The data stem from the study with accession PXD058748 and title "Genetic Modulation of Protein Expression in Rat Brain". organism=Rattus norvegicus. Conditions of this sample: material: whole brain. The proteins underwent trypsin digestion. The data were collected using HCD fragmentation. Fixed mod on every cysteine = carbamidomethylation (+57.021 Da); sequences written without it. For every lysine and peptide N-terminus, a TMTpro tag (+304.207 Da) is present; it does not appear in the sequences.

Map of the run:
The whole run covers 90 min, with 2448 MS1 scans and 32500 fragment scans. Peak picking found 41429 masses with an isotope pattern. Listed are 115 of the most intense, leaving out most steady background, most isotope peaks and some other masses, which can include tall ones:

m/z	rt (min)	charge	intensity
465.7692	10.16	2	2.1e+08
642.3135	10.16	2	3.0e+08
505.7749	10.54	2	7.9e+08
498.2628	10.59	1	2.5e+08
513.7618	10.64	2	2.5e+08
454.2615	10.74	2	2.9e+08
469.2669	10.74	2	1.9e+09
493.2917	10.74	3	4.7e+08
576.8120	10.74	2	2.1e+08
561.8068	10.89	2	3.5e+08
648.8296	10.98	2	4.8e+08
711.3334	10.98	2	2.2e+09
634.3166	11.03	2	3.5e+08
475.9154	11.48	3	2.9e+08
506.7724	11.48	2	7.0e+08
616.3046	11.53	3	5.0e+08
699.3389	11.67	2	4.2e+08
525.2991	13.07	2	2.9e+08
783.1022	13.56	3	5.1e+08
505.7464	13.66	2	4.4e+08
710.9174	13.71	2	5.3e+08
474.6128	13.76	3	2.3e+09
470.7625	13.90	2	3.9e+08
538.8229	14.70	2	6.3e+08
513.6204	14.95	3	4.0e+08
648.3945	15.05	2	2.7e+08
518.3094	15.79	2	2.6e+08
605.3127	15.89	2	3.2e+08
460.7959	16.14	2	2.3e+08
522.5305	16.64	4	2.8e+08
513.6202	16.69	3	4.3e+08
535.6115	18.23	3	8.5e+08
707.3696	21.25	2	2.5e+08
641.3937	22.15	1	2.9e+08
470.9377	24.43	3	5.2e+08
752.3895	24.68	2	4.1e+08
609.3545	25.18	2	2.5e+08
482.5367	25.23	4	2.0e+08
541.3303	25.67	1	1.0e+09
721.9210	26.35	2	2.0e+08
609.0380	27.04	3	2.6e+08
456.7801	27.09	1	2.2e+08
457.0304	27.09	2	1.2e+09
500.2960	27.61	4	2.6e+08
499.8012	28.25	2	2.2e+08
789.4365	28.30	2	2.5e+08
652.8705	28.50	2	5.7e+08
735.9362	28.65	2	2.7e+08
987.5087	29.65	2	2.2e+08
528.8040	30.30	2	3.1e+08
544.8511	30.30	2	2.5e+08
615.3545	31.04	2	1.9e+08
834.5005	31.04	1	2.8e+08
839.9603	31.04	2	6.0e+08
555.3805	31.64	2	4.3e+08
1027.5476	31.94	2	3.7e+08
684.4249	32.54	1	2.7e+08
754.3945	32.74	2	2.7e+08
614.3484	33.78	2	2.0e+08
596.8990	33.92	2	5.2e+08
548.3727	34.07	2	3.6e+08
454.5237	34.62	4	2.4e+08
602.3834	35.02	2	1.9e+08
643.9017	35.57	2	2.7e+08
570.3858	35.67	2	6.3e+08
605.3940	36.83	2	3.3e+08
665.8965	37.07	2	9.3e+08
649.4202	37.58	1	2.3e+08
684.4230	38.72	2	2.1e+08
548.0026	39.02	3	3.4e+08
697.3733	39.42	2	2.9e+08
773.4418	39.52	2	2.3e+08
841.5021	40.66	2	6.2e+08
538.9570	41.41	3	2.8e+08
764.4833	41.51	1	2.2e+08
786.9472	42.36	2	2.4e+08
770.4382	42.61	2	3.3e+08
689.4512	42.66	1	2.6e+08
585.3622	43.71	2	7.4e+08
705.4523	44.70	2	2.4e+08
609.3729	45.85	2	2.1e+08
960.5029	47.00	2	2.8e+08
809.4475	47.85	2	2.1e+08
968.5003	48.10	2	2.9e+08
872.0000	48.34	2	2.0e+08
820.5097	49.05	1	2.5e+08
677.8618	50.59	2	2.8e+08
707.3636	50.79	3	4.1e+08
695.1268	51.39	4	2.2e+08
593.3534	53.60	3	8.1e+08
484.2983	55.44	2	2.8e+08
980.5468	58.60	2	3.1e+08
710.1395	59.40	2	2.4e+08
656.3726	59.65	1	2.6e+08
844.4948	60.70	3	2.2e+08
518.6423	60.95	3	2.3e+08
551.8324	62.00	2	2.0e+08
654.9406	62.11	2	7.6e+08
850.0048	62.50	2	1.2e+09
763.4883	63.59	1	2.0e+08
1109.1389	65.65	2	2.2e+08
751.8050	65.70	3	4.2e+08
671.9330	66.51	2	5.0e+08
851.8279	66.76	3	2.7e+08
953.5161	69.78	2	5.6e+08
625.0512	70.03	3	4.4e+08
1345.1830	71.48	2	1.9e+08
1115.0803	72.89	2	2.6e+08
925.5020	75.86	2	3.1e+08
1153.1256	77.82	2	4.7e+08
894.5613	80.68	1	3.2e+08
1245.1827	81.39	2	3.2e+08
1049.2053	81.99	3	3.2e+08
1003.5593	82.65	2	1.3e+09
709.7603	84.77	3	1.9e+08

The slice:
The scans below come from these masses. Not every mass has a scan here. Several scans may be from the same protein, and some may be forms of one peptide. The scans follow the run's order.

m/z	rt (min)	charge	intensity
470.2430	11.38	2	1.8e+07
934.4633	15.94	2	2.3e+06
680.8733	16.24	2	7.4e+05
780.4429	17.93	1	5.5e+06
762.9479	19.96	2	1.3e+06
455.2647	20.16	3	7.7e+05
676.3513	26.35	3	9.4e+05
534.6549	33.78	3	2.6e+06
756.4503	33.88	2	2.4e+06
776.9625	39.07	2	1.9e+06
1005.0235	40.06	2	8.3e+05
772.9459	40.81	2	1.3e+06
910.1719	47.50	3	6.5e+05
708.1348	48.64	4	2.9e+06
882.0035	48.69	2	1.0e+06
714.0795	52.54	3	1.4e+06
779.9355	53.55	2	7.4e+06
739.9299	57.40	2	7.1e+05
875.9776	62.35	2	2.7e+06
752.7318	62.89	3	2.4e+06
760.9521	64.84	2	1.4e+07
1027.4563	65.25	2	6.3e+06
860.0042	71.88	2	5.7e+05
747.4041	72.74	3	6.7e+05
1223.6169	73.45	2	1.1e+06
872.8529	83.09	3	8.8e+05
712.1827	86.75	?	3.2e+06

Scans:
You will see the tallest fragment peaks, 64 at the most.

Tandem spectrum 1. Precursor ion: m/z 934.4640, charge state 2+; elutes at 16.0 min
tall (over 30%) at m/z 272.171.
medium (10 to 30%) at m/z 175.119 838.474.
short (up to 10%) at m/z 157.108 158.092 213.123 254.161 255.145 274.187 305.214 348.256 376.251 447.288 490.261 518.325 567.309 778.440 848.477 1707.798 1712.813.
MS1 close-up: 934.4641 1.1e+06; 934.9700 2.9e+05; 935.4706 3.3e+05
Possible sequences:
  AAATSAAAGESADSEVR, 90%
Fragment assignments: 175.12 y(1); 490.26 y(4); 376.25 b(1); 274.19 y(2); 158.09 y(1)-NH3; 447.29 b(2); 518.33 b(3); 305.21 intact tag; 348.26 a(1); 157.11 y(1)-H2O; 848.48 b(7)

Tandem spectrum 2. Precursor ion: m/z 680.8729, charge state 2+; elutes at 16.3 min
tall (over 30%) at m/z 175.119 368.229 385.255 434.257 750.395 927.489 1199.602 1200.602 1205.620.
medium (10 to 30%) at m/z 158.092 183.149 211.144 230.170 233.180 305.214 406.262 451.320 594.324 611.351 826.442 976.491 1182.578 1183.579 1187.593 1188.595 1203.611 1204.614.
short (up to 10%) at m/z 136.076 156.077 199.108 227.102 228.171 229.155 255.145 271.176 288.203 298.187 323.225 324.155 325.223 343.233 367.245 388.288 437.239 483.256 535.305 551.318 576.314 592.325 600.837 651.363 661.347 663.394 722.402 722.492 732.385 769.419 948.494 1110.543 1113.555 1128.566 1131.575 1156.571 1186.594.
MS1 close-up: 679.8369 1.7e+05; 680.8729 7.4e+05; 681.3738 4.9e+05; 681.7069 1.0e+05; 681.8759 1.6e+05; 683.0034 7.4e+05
Possible sequences:
  ETGSAPEPIR, 99%
Fragment assignments: 385.26 y(3); 175.12 y(1); 368.23 y(3)-NH3; 434.26 b(1); 927.49 y(9); 750.40 b(5); 183.15 internal PI-CO; 611.35 y(5); 976.49 b(7); 594.32 y(5)-NH3; 305.21 intact tag; 211.14 internal PI; 826.44 y(8); 406.26 a(1); 158.09 y(1)-NH3; 227.10 internal PE; 722.40 a(5); 948.49 a(7); 661.35 b(4)-H2O; 732.39 b(5)-H2O; 535.31 b(2); 592.33 b(3); 199.11 internal PE-CO; 769.42 y(7); 324.16 internal PEP; 271.18 y(2)-NH3; 437.24 internal PEPI; 367.25 y(3)-H2O; 288.20 y(2)

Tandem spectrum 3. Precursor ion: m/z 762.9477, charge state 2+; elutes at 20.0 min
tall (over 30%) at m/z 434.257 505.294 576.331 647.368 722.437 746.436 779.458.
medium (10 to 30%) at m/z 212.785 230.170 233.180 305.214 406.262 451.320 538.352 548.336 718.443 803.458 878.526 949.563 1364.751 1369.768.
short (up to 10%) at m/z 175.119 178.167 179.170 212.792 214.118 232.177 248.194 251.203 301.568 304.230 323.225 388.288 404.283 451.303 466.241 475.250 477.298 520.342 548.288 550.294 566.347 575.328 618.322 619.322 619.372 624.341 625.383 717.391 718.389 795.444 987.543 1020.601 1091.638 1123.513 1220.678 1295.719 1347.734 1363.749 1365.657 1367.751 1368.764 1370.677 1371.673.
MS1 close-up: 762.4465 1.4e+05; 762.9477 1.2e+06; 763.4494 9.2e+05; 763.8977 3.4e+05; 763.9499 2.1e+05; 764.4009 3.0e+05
Possible sequences:
  EAAAVGPSSK, 99%
Fragment assignments: 647.37 b(4); 779.46 y(5); 576.33 b(3); 434.26 b(1); 746.44 b(5); 505.29 b(2); 722.44 y(4); 451.32 y(1); 803.46 b(6); 878.53 y(6); 538.35 y(2); 305.21 intact tag; 406.26 a(1); 548.34 a(3); 949.56 y(7); 718.44 a(5); 619.37 a(4); 477.30 a(2); 1091.64 y(9); 625.38 y(3); 1020.60 y(8); 987.54 b(8); 214.12 internal AAA; 520.34 y(2)-H2O

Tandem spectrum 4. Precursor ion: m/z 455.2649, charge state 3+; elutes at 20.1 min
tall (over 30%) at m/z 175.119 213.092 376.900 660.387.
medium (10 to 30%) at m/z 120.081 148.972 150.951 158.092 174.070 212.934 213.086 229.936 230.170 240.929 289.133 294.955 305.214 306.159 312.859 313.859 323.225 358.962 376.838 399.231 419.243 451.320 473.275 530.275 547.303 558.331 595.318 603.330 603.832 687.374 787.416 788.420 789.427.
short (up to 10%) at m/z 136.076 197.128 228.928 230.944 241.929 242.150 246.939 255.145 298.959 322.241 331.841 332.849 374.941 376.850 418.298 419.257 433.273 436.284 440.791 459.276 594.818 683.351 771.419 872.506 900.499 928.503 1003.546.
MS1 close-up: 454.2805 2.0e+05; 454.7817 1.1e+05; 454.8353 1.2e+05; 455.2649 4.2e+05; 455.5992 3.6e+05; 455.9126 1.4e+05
Possible sequences:
  NRELQIMR, 99%
Fragment assignments: 175.12 y(1); 660.39 y(5); 305.21 intact tag; 289.13 y(2)-NH3; 158.09 y(1)-NH3; 789.43 y(6); 547.30 y(4); 306.16 y(2); 419.24 y(3); 530.28 y(4)-NH3; 687.37 b(3)-NH3; 473.28 b(5)++; 558.33 b(2)-NH3; 419.26 b(1); 771.42 y(6)-H2O

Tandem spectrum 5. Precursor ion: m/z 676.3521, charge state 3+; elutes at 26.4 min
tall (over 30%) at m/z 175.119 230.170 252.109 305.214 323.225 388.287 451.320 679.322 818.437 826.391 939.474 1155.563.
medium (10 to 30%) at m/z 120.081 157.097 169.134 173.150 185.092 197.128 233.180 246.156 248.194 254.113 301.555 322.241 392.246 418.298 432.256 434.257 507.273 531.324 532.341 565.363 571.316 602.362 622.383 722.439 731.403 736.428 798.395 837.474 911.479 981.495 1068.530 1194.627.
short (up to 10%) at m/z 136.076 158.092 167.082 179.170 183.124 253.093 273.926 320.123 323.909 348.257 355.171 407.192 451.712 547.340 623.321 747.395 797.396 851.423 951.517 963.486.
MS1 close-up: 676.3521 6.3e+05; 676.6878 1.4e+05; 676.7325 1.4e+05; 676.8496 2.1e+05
Possible sequences:
  SDGDFLHNTNGNK, 99%
Fragment assignments: 679.32 b(4); 826.39 b(5); 451.32 y(1); 305.21 intact tag; 939.47 b(6); 507.27 b(2); 911.48 a(6); 798.40 a(5); 622.38 y(3); 736.43 y(4); 120.08 F immonium; 565.36 y(2); 837.47 y(5); 392.25 b(1); 320.12 internal GDF; 951.52 y(6)

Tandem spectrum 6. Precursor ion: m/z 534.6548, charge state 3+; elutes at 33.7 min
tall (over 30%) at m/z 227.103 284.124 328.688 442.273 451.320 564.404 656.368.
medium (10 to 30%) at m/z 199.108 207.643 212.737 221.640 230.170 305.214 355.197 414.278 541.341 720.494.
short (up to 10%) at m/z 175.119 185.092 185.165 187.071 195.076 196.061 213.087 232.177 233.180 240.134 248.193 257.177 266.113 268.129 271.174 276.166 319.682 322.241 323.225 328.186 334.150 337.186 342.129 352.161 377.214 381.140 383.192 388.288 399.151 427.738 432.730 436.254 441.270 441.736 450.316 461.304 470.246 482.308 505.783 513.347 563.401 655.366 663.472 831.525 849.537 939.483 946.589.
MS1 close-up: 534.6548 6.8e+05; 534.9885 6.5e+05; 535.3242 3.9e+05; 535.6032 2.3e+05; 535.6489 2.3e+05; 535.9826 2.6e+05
Possible sequences:
  HVDPEGVIK, 99%
Fragment assignments: 451.32 y(1); 656.37 b(3); 442.27 b(1); 328.69 b(3)++; 284.12 internal PEG; 564.40 y(2); 227.10 internal PE; 414.28 a(1); 199.11 internal PE-CO; 305.21 intact tag; 541.34 b(2); 221.64 b(1)++; 720.49 y(4); 383.19 internal PEGV; 213.09 internal DP; 513.35 a(2); 470.25 b(6)++; 441.74 b(5)++; 271.17 b(2)++; 663.47 y(3); 185.09 internal DP-CO; 187.07 internal EG; 377.21 b(4)++; 342.13 internal DPE; 849.54 y(5); 831.53 y(5)-H2O; 432.73 b(5)-H2O++; 266.11 internal PEG-H2O; 399.15 internal DPEG; 939.48 b(6); 946.59 y(6); 319.68 b(3)-H2O++

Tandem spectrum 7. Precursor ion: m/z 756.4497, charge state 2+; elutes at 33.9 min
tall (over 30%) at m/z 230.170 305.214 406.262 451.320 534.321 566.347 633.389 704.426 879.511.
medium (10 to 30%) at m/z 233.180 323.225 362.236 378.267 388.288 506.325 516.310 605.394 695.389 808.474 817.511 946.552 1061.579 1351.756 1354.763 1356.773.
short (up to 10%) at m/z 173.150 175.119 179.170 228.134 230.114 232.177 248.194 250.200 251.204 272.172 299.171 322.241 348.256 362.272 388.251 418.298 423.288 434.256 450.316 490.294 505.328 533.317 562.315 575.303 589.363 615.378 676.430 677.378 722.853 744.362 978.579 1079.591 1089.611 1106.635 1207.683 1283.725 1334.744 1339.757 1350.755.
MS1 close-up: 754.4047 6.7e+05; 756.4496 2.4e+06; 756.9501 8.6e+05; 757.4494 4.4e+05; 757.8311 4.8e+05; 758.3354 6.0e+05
Possible sequences:
  TQVALEDK, 99%
Fragment assignments: 451.32 y(1); 534.32 b(2); 633.39 b(3); 704.43 b(4); 406.26 b(1); 305.21 intact tag; 566.35 y(2); 879.51 y(5); 808.47 y(4); 695.39 y(3); 817.51 b(5); 605.39 a(3); 1061.58 b(7); 516.31 b(2)-H2O; 946.55 b(6); 378.27 a(1); 506.33 a(2); 978.58 y(6); 676.43 a(4); 677.38 y(3)-H2O; 1106.64 y(7); 299.17 internal QVA; 615.38 b(3)-H2O; 228.13 internal QV; 1089.61 y(7)-NH3

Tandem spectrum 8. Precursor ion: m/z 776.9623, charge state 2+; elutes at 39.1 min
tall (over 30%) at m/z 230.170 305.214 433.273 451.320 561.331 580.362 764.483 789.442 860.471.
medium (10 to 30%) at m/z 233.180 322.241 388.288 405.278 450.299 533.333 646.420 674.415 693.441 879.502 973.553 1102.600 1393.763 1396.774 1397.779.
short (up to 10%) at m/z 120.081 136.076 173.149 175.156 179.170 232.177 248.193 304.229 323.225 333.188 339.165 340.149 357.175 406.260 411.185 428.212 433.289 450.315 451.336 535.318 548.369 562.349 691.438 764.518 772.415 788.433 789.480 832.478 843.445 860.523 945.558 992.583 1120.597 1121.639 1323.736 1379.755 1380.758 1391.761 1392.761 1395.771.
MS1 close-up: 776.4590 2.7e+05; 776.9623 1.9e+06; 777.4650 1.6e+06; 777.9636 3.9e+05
Possible sequences:
  QQLDAIEK, 99%
Fragment assignments: 789.44 b(4); 433.27 b(1); 451.32 y(1); 561.33 b(2); 860.47 b(5); 580.36 y(2); 764.48 y(4); 305.21 intact tag; 405.28 a(1); 693.44 y(3); 674.42 b(3); 879.50 y(5); 1102.60 b(7); 533.33 a(2); 646.42 a(3); 562.35 y(2)-H2O; 772.42 b(4)-NH3; 428.21 internal QLDA; 357.18 internal QLD; 843.45 b(5)-NH3; 832.48 a(5)

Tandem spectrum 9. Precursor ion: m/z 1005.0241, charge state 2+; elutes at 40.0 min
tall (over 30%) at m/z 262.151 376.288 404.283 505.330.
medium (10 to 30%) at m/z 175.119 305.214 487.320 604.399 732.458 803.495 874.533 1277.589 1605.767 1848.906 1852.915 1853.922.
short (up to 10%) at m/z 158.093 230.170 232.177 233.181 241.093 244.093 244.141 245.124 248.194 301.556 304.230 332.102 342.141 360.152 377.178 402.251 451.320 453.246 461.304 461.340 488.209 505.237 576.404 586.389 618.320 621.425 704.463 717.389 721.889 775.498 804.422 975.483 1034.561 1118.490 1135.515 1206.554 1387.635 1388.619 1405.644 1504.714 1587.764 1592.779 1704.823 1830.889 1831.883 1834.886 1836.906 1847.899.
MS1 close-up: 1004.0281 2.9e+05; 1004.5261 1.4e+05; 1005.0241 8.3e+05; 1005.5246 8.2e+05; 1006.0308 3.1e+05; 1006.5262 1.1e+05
Possible sequences:
  VTVQAACGNSVLQDSR, 99%
Fragment assignments: 262.15 y(2); 404.28 b(1); 376.29 a(1); 505.33 b(2); 305.21 intact tag; 732.46 b(4); 803.50 b(5); 1605.77 y(15); 1277.59 y(12); 604.40 b(3); 175.12 y(1); 487.32 b(2)-H2O; 874.53 b(6); 158.09 y(1)-NH3; 576.40 a(3); 1206.55 y(11); 975.48 y(9); 586.39 b(3)-H2O; 804.42 y(7); 1135.52 y(10); 1504.71 y(14); 618.32 y(5); 1405.64 y(13); 1388.62 y(13)-NH3; 505.24 y(4); 245.12 y(2)-NH3; 332.10 internal CGN; 717.39 y(6); 377.18 y(3); 360.15 y(3)-NH3; 244.14 y(2)-H2O; 1034.56 b(7); 488.21 y(4)-NH3; 704.46 a(4); 1587.76 y(15)-H2O; 244.09 internal QD; 1387.64 y(13)-H2O; 775.50 a(5); 1118.49 y(10)-NH3

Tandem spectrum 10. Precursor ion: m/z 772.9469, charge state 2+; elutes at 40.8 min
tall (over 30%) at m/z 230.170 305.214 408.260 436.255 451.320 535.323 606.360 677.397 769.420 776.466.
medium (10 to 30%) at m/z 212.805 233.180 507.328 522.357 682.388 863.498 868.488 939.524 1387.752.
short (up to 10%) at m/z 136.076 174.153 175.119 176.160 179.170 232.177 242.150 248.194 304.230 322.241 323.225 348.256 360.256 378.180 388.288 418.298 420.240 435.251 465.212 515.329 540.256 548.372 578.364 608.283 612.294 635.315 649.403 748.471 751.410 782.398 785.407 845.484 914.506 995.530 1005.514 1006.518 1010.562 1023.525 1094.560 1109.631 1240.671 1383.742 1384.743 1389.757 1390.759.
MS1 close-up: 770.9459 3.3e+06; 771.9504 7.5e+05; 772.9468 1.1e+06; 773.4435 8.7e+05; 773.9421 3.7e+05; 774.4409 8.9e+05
Possible sequences:
  MVAAVSCAK, 90%
Fragment assignments: 436.26 b(1); 677.40 b(4); 606.36 b(3); 535.32 b(2); 305.21 intact tag; 451.32 y(1); 769.42 y(4); 776.47 b(5); 408.26 a(1); 522.36 y(2); 682.39 y(3); 868.49 y(5); 507.33 a(2); 939.52 y(6); 863.50 b(6); 1010.56 y(7); 1109.63 y(8); 748.47 a(5); 649.40 a(4); 1006.52 b(7)-H2O isotope; 1005.51 b(7)-H2O; 578.36 a(3); 242.15 internal VAA; 1023.53 b(7); 845.48 b(6)-H2O; 1094.56 b(8); 995.53 a(7); 751.41 y(4)-H2O

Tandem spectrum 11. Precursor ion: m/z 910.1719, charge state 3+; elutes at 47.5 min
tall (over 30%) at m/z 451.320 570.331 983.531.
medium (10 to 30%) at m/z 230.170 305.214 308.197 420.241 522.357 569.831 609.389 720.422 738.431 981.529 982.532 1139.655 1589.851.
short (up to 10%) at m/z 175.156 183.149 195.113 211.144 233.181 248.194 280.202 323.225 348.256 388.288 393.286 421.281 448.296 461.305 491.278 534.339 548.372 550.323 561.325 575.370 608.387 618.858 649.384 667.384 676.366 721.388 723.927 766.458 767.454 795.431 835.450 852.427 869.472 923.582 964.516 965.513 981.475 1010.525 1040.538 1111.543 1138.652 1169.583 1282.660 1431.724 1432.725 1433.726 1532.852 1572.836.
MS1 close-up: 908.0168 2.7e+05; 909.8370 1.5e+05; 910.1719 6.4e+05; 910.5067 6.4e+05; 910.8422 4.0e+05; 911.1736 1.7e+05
Possible sequences:
  DAKTDPPIIEGNMESAK, 99%
Fragment assignments: 570.33 b(5)++; 451.32 y(1); 1139.66 b(5); 609.39 y(3); 420.24 b(1); 720.42 y(4)-H2O; 305.21 intact tag; 522.36 y(2); 308.20 internal PPI; 1589.85 y(12); 738.43 y(4); 1040.54 y(7); 421.28 internal PPII; 561.33 b(5)-H2O++; 869.47 y(5); 965.51 y(6)-H2O; 618.86 b(6)++; 550.32 internal PPIIE; 491.28 b(2); 1169.58 y(8); 211.14 internal PI; 923.58 b(3); 649.38 internal KTD; 1282.66 y(9); 795.43 y(12)++; 183.15 internal PI-CO; 723.93 b(8)++; 1572.84 y(12)-NH3; 667.38 b(7)++; 195.11 internal PP

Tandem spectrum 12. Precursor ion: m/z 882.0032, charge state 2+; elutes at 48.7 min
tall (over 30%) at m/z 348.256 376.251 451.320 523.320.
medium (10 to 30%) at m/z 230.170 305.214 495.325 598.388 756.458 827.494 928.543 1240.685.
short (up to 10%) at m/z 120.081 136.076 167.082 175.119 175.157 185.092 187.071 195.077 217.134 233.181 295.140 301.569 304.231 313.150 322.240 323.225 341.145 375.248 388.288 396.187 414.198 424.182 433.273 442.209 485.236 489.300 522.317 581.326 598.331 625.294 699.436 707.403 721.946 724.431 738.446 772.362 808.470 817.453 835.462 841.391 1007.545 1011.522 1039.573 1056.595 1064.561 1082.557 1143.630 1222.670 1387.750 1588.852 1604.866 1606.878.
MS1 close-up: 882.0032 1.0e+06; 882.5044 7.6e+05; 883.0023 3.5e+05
Possible sequences:
  AFPSQTAGTFK, 99%
Fragment assignments: 376.25 b(1); 523.32 b(2); 451.32 y(1); 348.26 a(1); 305.21 intact tag; 756.46 y(4); 495.33 a(2); 1240.69 y(9); 598.39 y(2); 827.49 y(5); 928.54 y(6); 699.44 y(3); 313.15 internal PSQ; 835.46 b(5); 707.40 b(4); 1387.75 y(10); 1222.67 y(9)-H2O; 185.09 internal PS; 120.08 F immonium; 295.14 internal PSQ-H2O; 1039.57 y(7)-NH3; 738.45 y(4)-H2O; 414.20 internal PSQT; 817.45 b(5)-H2O; 1143.63 y(8); 1007.55 b(7); 485.24 internal PSQTA; 1064.56 b(8); 1056.60 y(7); 167.08 internal PS-H2O

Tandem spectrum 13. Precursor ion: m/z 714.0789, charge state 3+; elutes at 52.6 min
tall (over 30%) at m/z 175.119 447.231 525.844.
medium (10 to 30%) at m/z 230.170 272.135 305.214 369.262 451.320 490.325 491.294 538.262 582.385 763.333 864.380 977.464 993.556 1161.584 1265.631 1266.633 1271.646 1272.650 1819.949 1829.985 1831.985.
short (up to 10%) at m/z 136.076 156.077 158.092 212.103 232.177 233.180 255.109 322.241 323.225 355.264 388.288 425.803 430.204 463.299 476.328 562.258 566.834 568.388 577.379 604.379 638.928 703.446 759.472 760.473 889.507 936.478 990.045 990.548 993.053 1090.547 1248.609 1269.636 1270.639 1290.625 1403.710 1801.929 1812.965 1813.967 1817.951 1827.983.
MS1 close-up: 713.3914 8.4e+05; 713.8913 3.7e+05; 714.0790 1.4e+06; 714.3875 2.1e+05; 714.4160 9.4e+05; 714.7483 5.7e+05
Possible sequences:
  KLEALITSNDSANR, 99%
Fragment assignments: 447.23 y(4); 175.12 y(1); 525.84 b(4)++; 490.33 b(3)++; 582.39 b(5)++; 864.38 y(8); 305.21 intact tag; 977.46 y(9); 1161.58 y(11); 272.14 y(2)-NH3; 369.26 b(1)++; 763.33 y(7); 1090.55 y(10); 158.09 y(1)-NH3; 1403.71 y(13); 430.20 y(4)-NH3; 1290.63 y(12); 638.93 b(6)++; 425.80 b(2)++; 562.26 y(5)

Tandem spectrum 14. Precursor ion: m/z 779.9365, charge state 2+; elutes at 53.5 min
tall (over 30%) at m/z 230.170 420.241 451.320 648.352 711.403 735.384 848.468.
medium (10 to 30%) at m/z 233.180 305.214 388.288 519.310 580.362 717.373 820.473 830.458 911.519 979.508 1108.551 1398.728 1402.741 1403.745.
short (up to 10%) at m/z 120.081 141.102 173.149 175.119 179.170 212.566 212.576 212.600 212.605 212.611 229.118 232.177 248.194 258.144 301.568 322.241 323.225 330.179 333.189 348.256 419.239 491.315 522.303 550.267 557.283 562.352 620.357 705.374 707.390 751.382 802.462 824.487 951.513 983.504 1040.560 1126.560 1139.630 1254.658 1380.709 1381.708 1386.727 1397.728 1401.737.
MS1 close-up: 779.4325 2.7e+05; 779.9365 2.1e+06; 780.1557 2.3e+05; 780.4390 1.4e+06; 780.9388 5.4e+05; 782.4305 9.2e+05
Possible sequences:
  DVESLMEK, 99%
Fragment assignments: 420.24 b(1); 451.32 y(1); 648.35 b(3); 735.38 b(4); 711.40 y(3); 848.47 b(5); 305.21 intact tag; 519.31 b(2); 580.36 y(2); 830.46 b(5)-H2O; 979.51 b(6); 717.37 b(4)-H2O; 1108.55 b(7); 911.52 y(5); 820.47 a(5); 824.49 y(4); 491.32 a(2); 707.39 a(4); 1139.63 y(7); 620.36 a(3); 1040.56 y(6); 562.35 y(2)-H2O; 951.51 a(6); 229.12 internal VE

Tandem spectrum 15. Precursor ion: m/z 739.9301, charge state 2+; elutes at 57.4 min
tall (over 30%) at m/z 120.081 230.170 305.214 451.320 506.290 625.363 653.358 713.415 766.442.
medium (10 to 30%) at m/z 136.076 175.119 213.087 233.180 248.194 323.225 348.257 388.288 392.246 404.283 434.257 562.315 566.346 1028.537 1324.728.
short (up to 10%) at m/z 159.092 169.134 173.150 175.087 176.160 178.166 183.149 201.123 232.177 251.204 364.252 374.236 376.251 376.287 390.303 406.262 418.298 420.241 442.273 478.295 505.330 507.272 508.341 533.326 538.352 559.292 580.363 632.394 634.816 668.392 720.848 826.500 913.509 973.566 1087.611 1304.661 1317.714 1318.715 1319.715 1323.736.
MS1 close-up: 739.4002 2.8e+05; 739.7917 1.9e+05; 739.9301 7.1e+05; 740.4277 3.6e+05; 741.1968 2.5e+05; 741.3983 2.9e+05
Possible sequences:
  SNFIFDK, 99%
Fragment assignments: 451.32 y(1); 305.21 intact tag; 653.36 b(3); 766.44 b(4); 625.36 a(3); 120.08 F immonium; 506.29 b(2); 713.42 y(3); 392.25 b(1); 566.35 y(2); 1028.54 b(6); 364.25 a(1); 913.51 b(5); 973.57 y(5); 826.50 y(4); 478.30 a(2); 1087.61 y(6)

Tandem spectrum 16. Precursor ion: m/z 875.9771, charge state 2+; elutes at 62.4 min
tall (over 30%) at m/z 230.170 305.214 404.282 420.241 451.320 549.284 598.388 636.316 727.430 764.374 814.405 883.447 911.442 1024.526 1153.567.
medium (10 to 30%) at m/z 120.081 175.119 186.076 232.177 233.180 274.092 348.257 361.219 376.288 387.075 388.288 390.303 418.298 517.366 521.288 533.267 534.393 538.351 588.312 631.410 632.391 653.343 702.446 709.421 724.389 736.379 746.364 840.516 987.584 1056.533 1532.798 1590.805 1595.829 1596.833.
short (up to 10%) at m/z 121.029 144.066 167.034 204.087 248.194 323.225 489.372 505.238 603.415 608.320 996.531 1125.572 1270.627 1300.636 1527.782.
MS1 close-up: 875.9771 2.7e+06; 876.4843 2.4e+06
Possible sequences:
  DESQFLEFK, 99%
Fragment assignments: 451.32 y(1); 420.24 b(1); 911.44 b(5); 764.37 b(4); 598.39 y(2); 305.21 intact tag; 1024.53 b(6); 727.43 y(3); 549.28 b(2); 1153.57 b(7); 636.32 b(3); 883.45 a(5); 736.38 a(4); 521.29 a(2); 840.52 y(4); 120.08 F immonium; 746.36 b(4)-H2O; 709.42 y(3)-H2O; 987.58 y(5); 1125.57 a(7); 996.53 a(6); 1300.64 b(8); 608.32 a(3)

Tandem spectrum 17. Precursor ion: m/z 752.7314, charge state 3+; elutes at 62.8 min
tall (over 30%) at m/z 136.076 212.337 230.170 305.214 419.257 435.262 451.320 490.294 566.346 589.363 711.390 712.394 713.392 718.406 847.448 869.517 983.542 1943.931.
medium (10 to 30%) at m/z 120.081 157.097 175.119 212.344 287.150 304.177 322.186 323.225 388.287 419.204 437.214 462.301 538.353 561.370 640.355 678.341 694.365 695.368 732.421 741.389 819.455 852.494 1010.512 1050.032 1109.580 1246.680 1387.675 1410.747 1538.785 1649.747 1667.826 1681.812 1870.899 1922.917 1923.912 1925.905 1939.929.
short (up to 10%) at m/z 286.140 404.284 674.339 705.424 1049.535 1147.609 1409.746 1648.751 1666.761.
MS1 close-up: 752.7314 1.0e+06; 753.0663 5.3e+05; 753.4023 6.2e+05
Possible sequences:
  NAVEEYVYDFRDK, 99%
Fragment assignments: 435.26 y(4)++; 451.32 y(1); 419.26 b(1); 869.52 y(4); 305.21 intact tag; 490.29 b(2); 847.45 b(5); 589.36 b(3); 136.08 Y immonium; 566.35 y(2); 718.41 b(4); 1010.51 b(6); 120.08 F immonium; 419.20 internal DFR; 1109.58 b(7); 462.30 a(2); 1667.83 y(10); 852.49 y(4)-NH3; 561.37 a(3); 1538.79 y(9); 1387.68 b(9); 1246.68 y(7); 819.46 a(5); 1410.75 y(8) isotope; 304.18 internal FR; 1409.75 y(8); 705.42 y(3)-NH3; 1147.61 y(6)

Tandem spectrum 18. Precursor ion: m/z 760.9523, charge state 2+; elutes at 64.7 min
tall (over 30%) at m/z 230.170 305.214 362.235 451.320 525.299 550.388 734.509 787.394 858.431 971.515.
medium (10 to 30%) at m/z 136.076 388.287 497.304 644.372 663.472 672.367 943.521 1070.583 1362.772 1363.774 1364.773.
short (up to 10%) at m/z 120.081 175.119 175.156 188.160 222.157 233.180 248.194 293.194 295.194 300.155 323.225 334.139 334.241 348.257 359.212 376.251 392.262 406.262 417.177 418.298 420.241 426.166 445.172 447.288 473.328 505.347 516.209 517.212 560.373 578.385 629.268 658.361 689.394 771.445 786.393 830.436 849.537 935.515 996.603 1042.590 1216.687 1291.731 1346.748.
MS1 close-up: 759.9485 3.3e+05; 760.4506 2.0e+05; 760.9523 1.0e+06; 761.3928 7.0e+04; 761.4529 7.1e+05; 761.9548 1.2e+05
Possible sequences:
  GYFDALVK, 99%
Fragment assignments: 451.32 y(1); 787.39 b(4); 858.43 b(5); 971.52 b(6); 550.39 y(2); 362.24 b(1); 525.30 b(2); 305.21 intact tag; 734.51 y(4); 497.30 a(2); 1070.58 b(7); 663.47 y(3); 672.37 b(3); 943.52 a(6); 136.08 Y immonium; 644.37 a(3); 120.08 F immonium; 849.54 y(5); 830.44 a(5); 334.14 internal FDA; 300.16 internal DAL; 996.60 y(6); 334.24 a(1); 1042.59 a(7); 426.17 internal YFD

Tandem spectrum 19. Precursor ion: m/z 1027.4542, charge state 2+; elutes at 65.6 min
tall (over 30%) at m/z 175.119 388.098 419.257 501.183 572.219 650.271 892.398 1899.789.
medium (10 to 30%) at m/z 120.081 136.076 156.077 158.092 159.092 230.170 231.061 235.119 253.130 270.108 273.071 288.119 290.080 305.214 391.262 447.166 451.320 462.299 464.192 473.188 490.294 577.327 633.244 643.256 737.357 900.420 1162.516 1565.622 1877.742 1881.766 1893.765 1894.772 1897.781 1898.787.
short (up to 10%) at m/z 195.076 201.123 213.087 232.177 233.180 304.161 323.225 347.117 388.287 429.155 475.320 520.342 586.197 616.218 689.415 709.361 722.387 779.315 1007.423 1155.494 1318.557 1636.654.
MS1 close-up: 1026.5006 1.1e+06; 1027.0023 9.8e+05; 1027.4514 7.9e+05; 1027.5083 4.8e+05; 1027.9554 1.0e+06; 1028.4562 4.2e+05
Possible sequences:
  NASCYFDIEWCER, 99%
Fragment assignments: 892.40 y(6); 650.27 y(4); 419.26 b(1); 175.12 y(1); 490.29 b(2); 305.21 intact tag; 159.09 W immonium; 1162.52 b(7); 136.08 Y immonium; 737.36 b(4); 447.17 y(3)-NH3; 577.33 b(3); 391.26 a(1); 158.09 y(1)-NH3; 900.42 b(5); 462.30 a(2); 464.19 y(3); 290.08 internal CE; 633.24 y(4)-NH3; 120.08 F immonium; 347.12 internal WC; 709.36 a(4); 304.16 y(2); 1007.42 y(7); 779.32 y(5); 586.20 internal CYFD

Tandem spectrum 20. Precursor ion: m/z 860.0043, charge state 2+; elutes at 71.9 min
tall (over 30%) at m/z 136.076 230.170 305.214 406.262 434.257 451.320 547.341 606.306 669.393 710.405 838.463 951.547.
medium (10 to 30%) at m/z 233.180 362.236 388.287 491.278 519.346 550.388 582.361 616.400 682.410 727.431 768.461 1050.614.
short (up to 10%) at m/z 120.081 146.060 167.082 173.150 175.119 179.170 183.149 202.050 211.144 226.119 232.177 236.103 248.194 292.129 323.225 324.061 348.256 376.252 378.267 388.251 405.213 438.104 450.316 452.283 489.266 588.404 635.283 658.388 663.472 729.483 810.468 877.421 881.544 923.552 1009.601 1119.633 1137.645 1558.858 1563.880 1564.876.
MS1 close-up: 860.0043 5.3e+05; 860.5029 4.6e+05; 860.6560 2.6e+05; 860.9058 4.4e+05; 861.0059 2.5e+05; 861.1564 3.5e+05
Possible sequences:
  ELYQIVSMK, 99%
Fragment assignments: 451.32 y(1); 434.26 b(1); 406.26 a(1); 838.46 b(4); 547.34 b(2); 710.41 b(3); 669.39 y(3); 305.21 intact tag; 136.08 Y immonium; 951.55 b(5); 768.46 y(4); 582.36 y(2); 1050.61 b(6); 682.41 a(3); 519.35 a(2); 405.21 internal LYQ; 923.55 a(5); 810.47 a(4); 881.54 y(5); 1137.65 b(7); 1119.63 b(7)-H2O; 292.13 internal YQ; 1009.60 y(6)

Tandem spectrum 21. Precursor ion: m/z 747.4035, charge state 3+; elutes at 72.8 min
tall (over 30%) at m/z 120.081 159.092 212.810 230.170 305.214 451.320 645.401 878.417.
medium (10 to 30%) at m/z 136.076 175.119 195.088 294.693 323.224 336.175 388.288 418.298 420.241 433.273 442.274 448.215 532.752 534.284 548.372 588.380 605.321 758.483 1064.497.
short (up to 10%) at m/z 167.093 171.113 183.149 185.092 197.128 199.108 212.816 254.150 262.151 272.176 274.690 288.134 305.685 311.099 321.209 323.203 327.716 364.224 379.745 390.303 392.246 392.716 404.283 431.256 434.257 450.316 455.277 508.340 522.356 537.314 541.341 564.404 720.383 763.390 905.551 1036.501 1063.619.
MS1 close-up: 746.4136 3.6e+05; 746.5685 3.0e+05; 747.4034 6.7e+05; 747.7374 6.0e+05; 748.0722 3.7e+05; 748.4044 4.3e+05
Possible sequences:
  QGDTGDWIGTFLGHK, 99%
Fragment assignments: 451.32 y(1); 878.42 b(6); 159.09 W immonium; 120.08 F immonium; 645.40 y(3); 305.21 intact tag; 1064.50 b(7); 588.38 y(2); 605.32 b(3); 294.69 y(2)++; 433.27 b(1); 758.48 y(4); 195.09 internal GH; 323.20 y(3)++; 167.09 internal GH-CO; 1063.62 y(7); 905.55 y(5); 379.75 y(4)++; 1036.50 a(7); 763.39 b(5); 171.11 internal IG

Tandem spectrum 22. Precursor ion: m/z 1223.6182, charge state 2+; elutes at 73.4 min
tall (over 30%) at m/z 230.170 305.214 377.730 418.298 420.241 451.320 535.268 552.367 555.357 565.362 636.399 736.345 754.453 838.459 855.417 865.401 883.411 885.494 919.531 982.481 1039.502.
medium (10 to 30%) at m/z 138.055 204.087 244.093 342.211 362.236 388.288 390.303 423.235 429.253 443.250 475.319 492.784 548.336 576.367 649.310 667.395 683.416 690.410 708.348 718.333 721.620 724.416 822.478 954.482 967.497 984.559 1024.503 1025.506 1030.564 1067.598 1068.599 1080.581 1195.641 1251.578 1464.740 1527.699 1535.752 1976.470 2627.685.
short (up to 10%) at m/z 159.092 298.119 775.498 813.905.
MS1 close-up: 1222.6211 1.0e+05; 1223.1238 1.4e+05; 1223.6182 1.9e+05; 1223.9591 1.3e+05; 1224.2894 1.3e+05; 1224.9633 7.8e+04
Possible sequences:
  DDNSFVGPDFEPWANK, 99%
Fragment assignments: 451.32 y(1); 919.53 y(5); 883.41 b(5); 535.27 b(2); 305.21 intact tag; 982.48 b(6); 565.36 y(2); 636.40 y(3); 855.42 a(5); 736.35 b(4); 865.40 b(5)-H2O; 420.24 b(1); 1039.50 b(7); 954.48 a(6); 708.35 a(4); 649.31 b(3); 1464.74 y(10); 1251.58 b(9); 1195.64 y(7); 718.33 b(4)-H2O; 1527.70 b(11); 822.48 y(4); 1030.56 y(6)-H2O; 548.34 y(2)-NH3; 159.09 W immonium
Likely co-fragmented peptide: IHQAMVTSLNEDNESVTVEWIENGDTK (3+, m/z 1223.29): 552.37 y(2); 555.36 b(2); 667.40 y(3); 683.42 b(3); 724.42 y(4); 754.45 b(4); 838.46 y(5); 885.49 b(5); 967.50 y(6); 984.56 b(6); 1080.58 y(7)

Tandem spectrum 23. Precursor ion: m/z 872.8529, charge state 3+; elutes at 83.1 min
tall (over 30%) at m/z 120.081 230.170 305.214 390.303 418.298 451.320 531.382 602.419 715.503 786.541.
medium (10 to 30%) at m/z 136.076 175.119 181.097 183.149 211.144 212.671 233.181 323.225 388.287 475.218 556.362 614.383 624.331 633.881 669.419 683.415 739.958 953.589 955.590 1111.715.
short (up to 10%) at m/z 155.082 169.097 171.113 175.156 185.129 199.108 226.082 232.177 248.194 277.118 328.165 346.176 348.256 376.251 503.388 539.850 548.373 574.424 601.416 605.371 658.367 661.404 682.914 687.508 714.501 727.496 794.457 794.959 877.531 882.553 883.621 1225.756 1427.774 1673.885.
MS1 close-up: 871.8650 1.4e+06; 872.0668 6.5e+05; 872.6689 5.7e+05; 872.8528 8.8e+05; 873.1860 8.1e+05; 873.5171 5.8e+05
Possible sequences:
  ILALAPTFEMNPMKK, 99%
Fragment assignments: 418.30 b(1); 602.42 b(3); 451.32 y(1); 786.54 b(5); 715.50 b(4); 531.38 b(2); 305.21 intact tag; 390.30 a(1); 120.08 F immonium; 1111.72 y(4); 556.36 y(4)++; 475.22 internal PTFE; 181.10 internal PT-H2O; 687.51 a(4); 883.62 y(2); 503.39 a(2); 328.17 internal PTF-H2O; 661.40 internal PMK; 199.11 internal PT; 185.13 internal LA; 171.11 internal PT-CO; 346.18 internal PTF; 277.12 internal FE; 169.10 internal AP; 1225.76 y(5); 574.42 a(3)

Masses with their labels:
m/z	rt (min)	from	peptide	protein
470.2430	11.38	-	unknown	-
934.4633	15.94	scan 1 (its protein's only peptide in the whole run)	AAATSAAAGESADSEVR	Pank2 (rests on one peptide)
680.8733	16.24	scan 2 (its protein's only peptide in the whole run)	ETGSAPEPIR	Itpkb (rests on one peptide)
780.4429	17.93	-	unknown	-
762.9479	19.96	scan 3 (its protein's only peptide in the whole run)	EAAAVGPSSK	Sympk (rests on one peptide)
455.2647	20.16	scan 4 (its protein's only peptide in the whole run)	NRELQIMR	Gsk3a (or a close relative) (rests on one peptide)
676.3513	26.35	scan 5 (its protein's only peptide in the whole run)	SDGDFLHNTNGNK	Cert1 (rests on one peptide)
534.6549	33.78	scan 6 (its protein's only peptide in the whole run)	HVDPEGVIK	Hlcs (rests on one peptide)
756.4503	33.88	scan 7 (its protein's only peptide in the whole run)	TQVALEDK	Afap1 (rests on one peptide)
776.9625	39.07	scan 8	QQLDAIEK	Ccdc91
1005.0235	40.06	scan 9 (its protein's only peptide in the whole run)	VTVQAACGNSVLQDSR	Sorcs2 (rests on one peptide)
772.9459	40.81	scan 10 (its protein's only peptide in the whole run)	MVAAVSCAK	Mccc2 (rests on one peptide)
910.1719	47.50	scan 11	DAKTDPPIIEGNMESAK	Cntn1
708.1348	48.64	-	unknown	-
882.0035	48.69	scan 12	AFPSQTAGTFK	Baiap2
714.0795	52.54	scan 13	KLEALITSNDSANR	Dst
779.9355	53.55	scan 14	DVESLMEK	Ccdc91
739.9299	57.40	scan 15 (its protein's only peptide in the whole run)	SNFIFDK	Panx2 (rests on one peptide)
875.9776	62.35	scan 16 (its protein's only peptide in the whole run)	DESQFLEFK	Samd9l (rests on one peptide)
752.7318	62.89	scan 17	NAVEEYVYDFRDK	Hspa4l
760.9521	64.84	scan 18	GYFDALVK	Baiap2
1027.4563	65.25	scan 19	NASCYFDIEWCER	Fscn1
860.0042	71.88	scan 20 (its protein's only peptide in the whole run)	ELYQIVSMK	Slc25a40 (rests on one peptide)
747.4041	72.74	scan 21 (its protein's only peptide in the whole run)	QGDTGDWIGTFLGHK	Strap (rests on one peptide)
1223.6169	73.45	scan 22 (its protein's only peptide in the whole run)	DDNSFVGPDFEPWANK	Vps35l (rests on one peptide)
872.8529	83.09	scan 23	ILALAPTFEMNPMKK	Cntn1
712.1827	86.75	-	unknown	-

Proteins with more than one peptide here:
- Scans 8 and 14: 2 peptides of Coiled-coil domain-containing protein 91 (Ccdc91, Q6AY97). These scans cover residues 159-166 and 228-235 of its 442 residues.
- Scans 11 and 23: 2 peptides of Contactin-1 (Cntn1, Q63198). These scans cover residues 408-422 and 653-669 of its 1021 residues.
- Scans 12 and 18: 2 peptides of BAR/IMD domain-containing adapter protein 2 (Baiap2, Q6GMN2). These scans cover residues 51-58 and 478-488 of its 535 residues.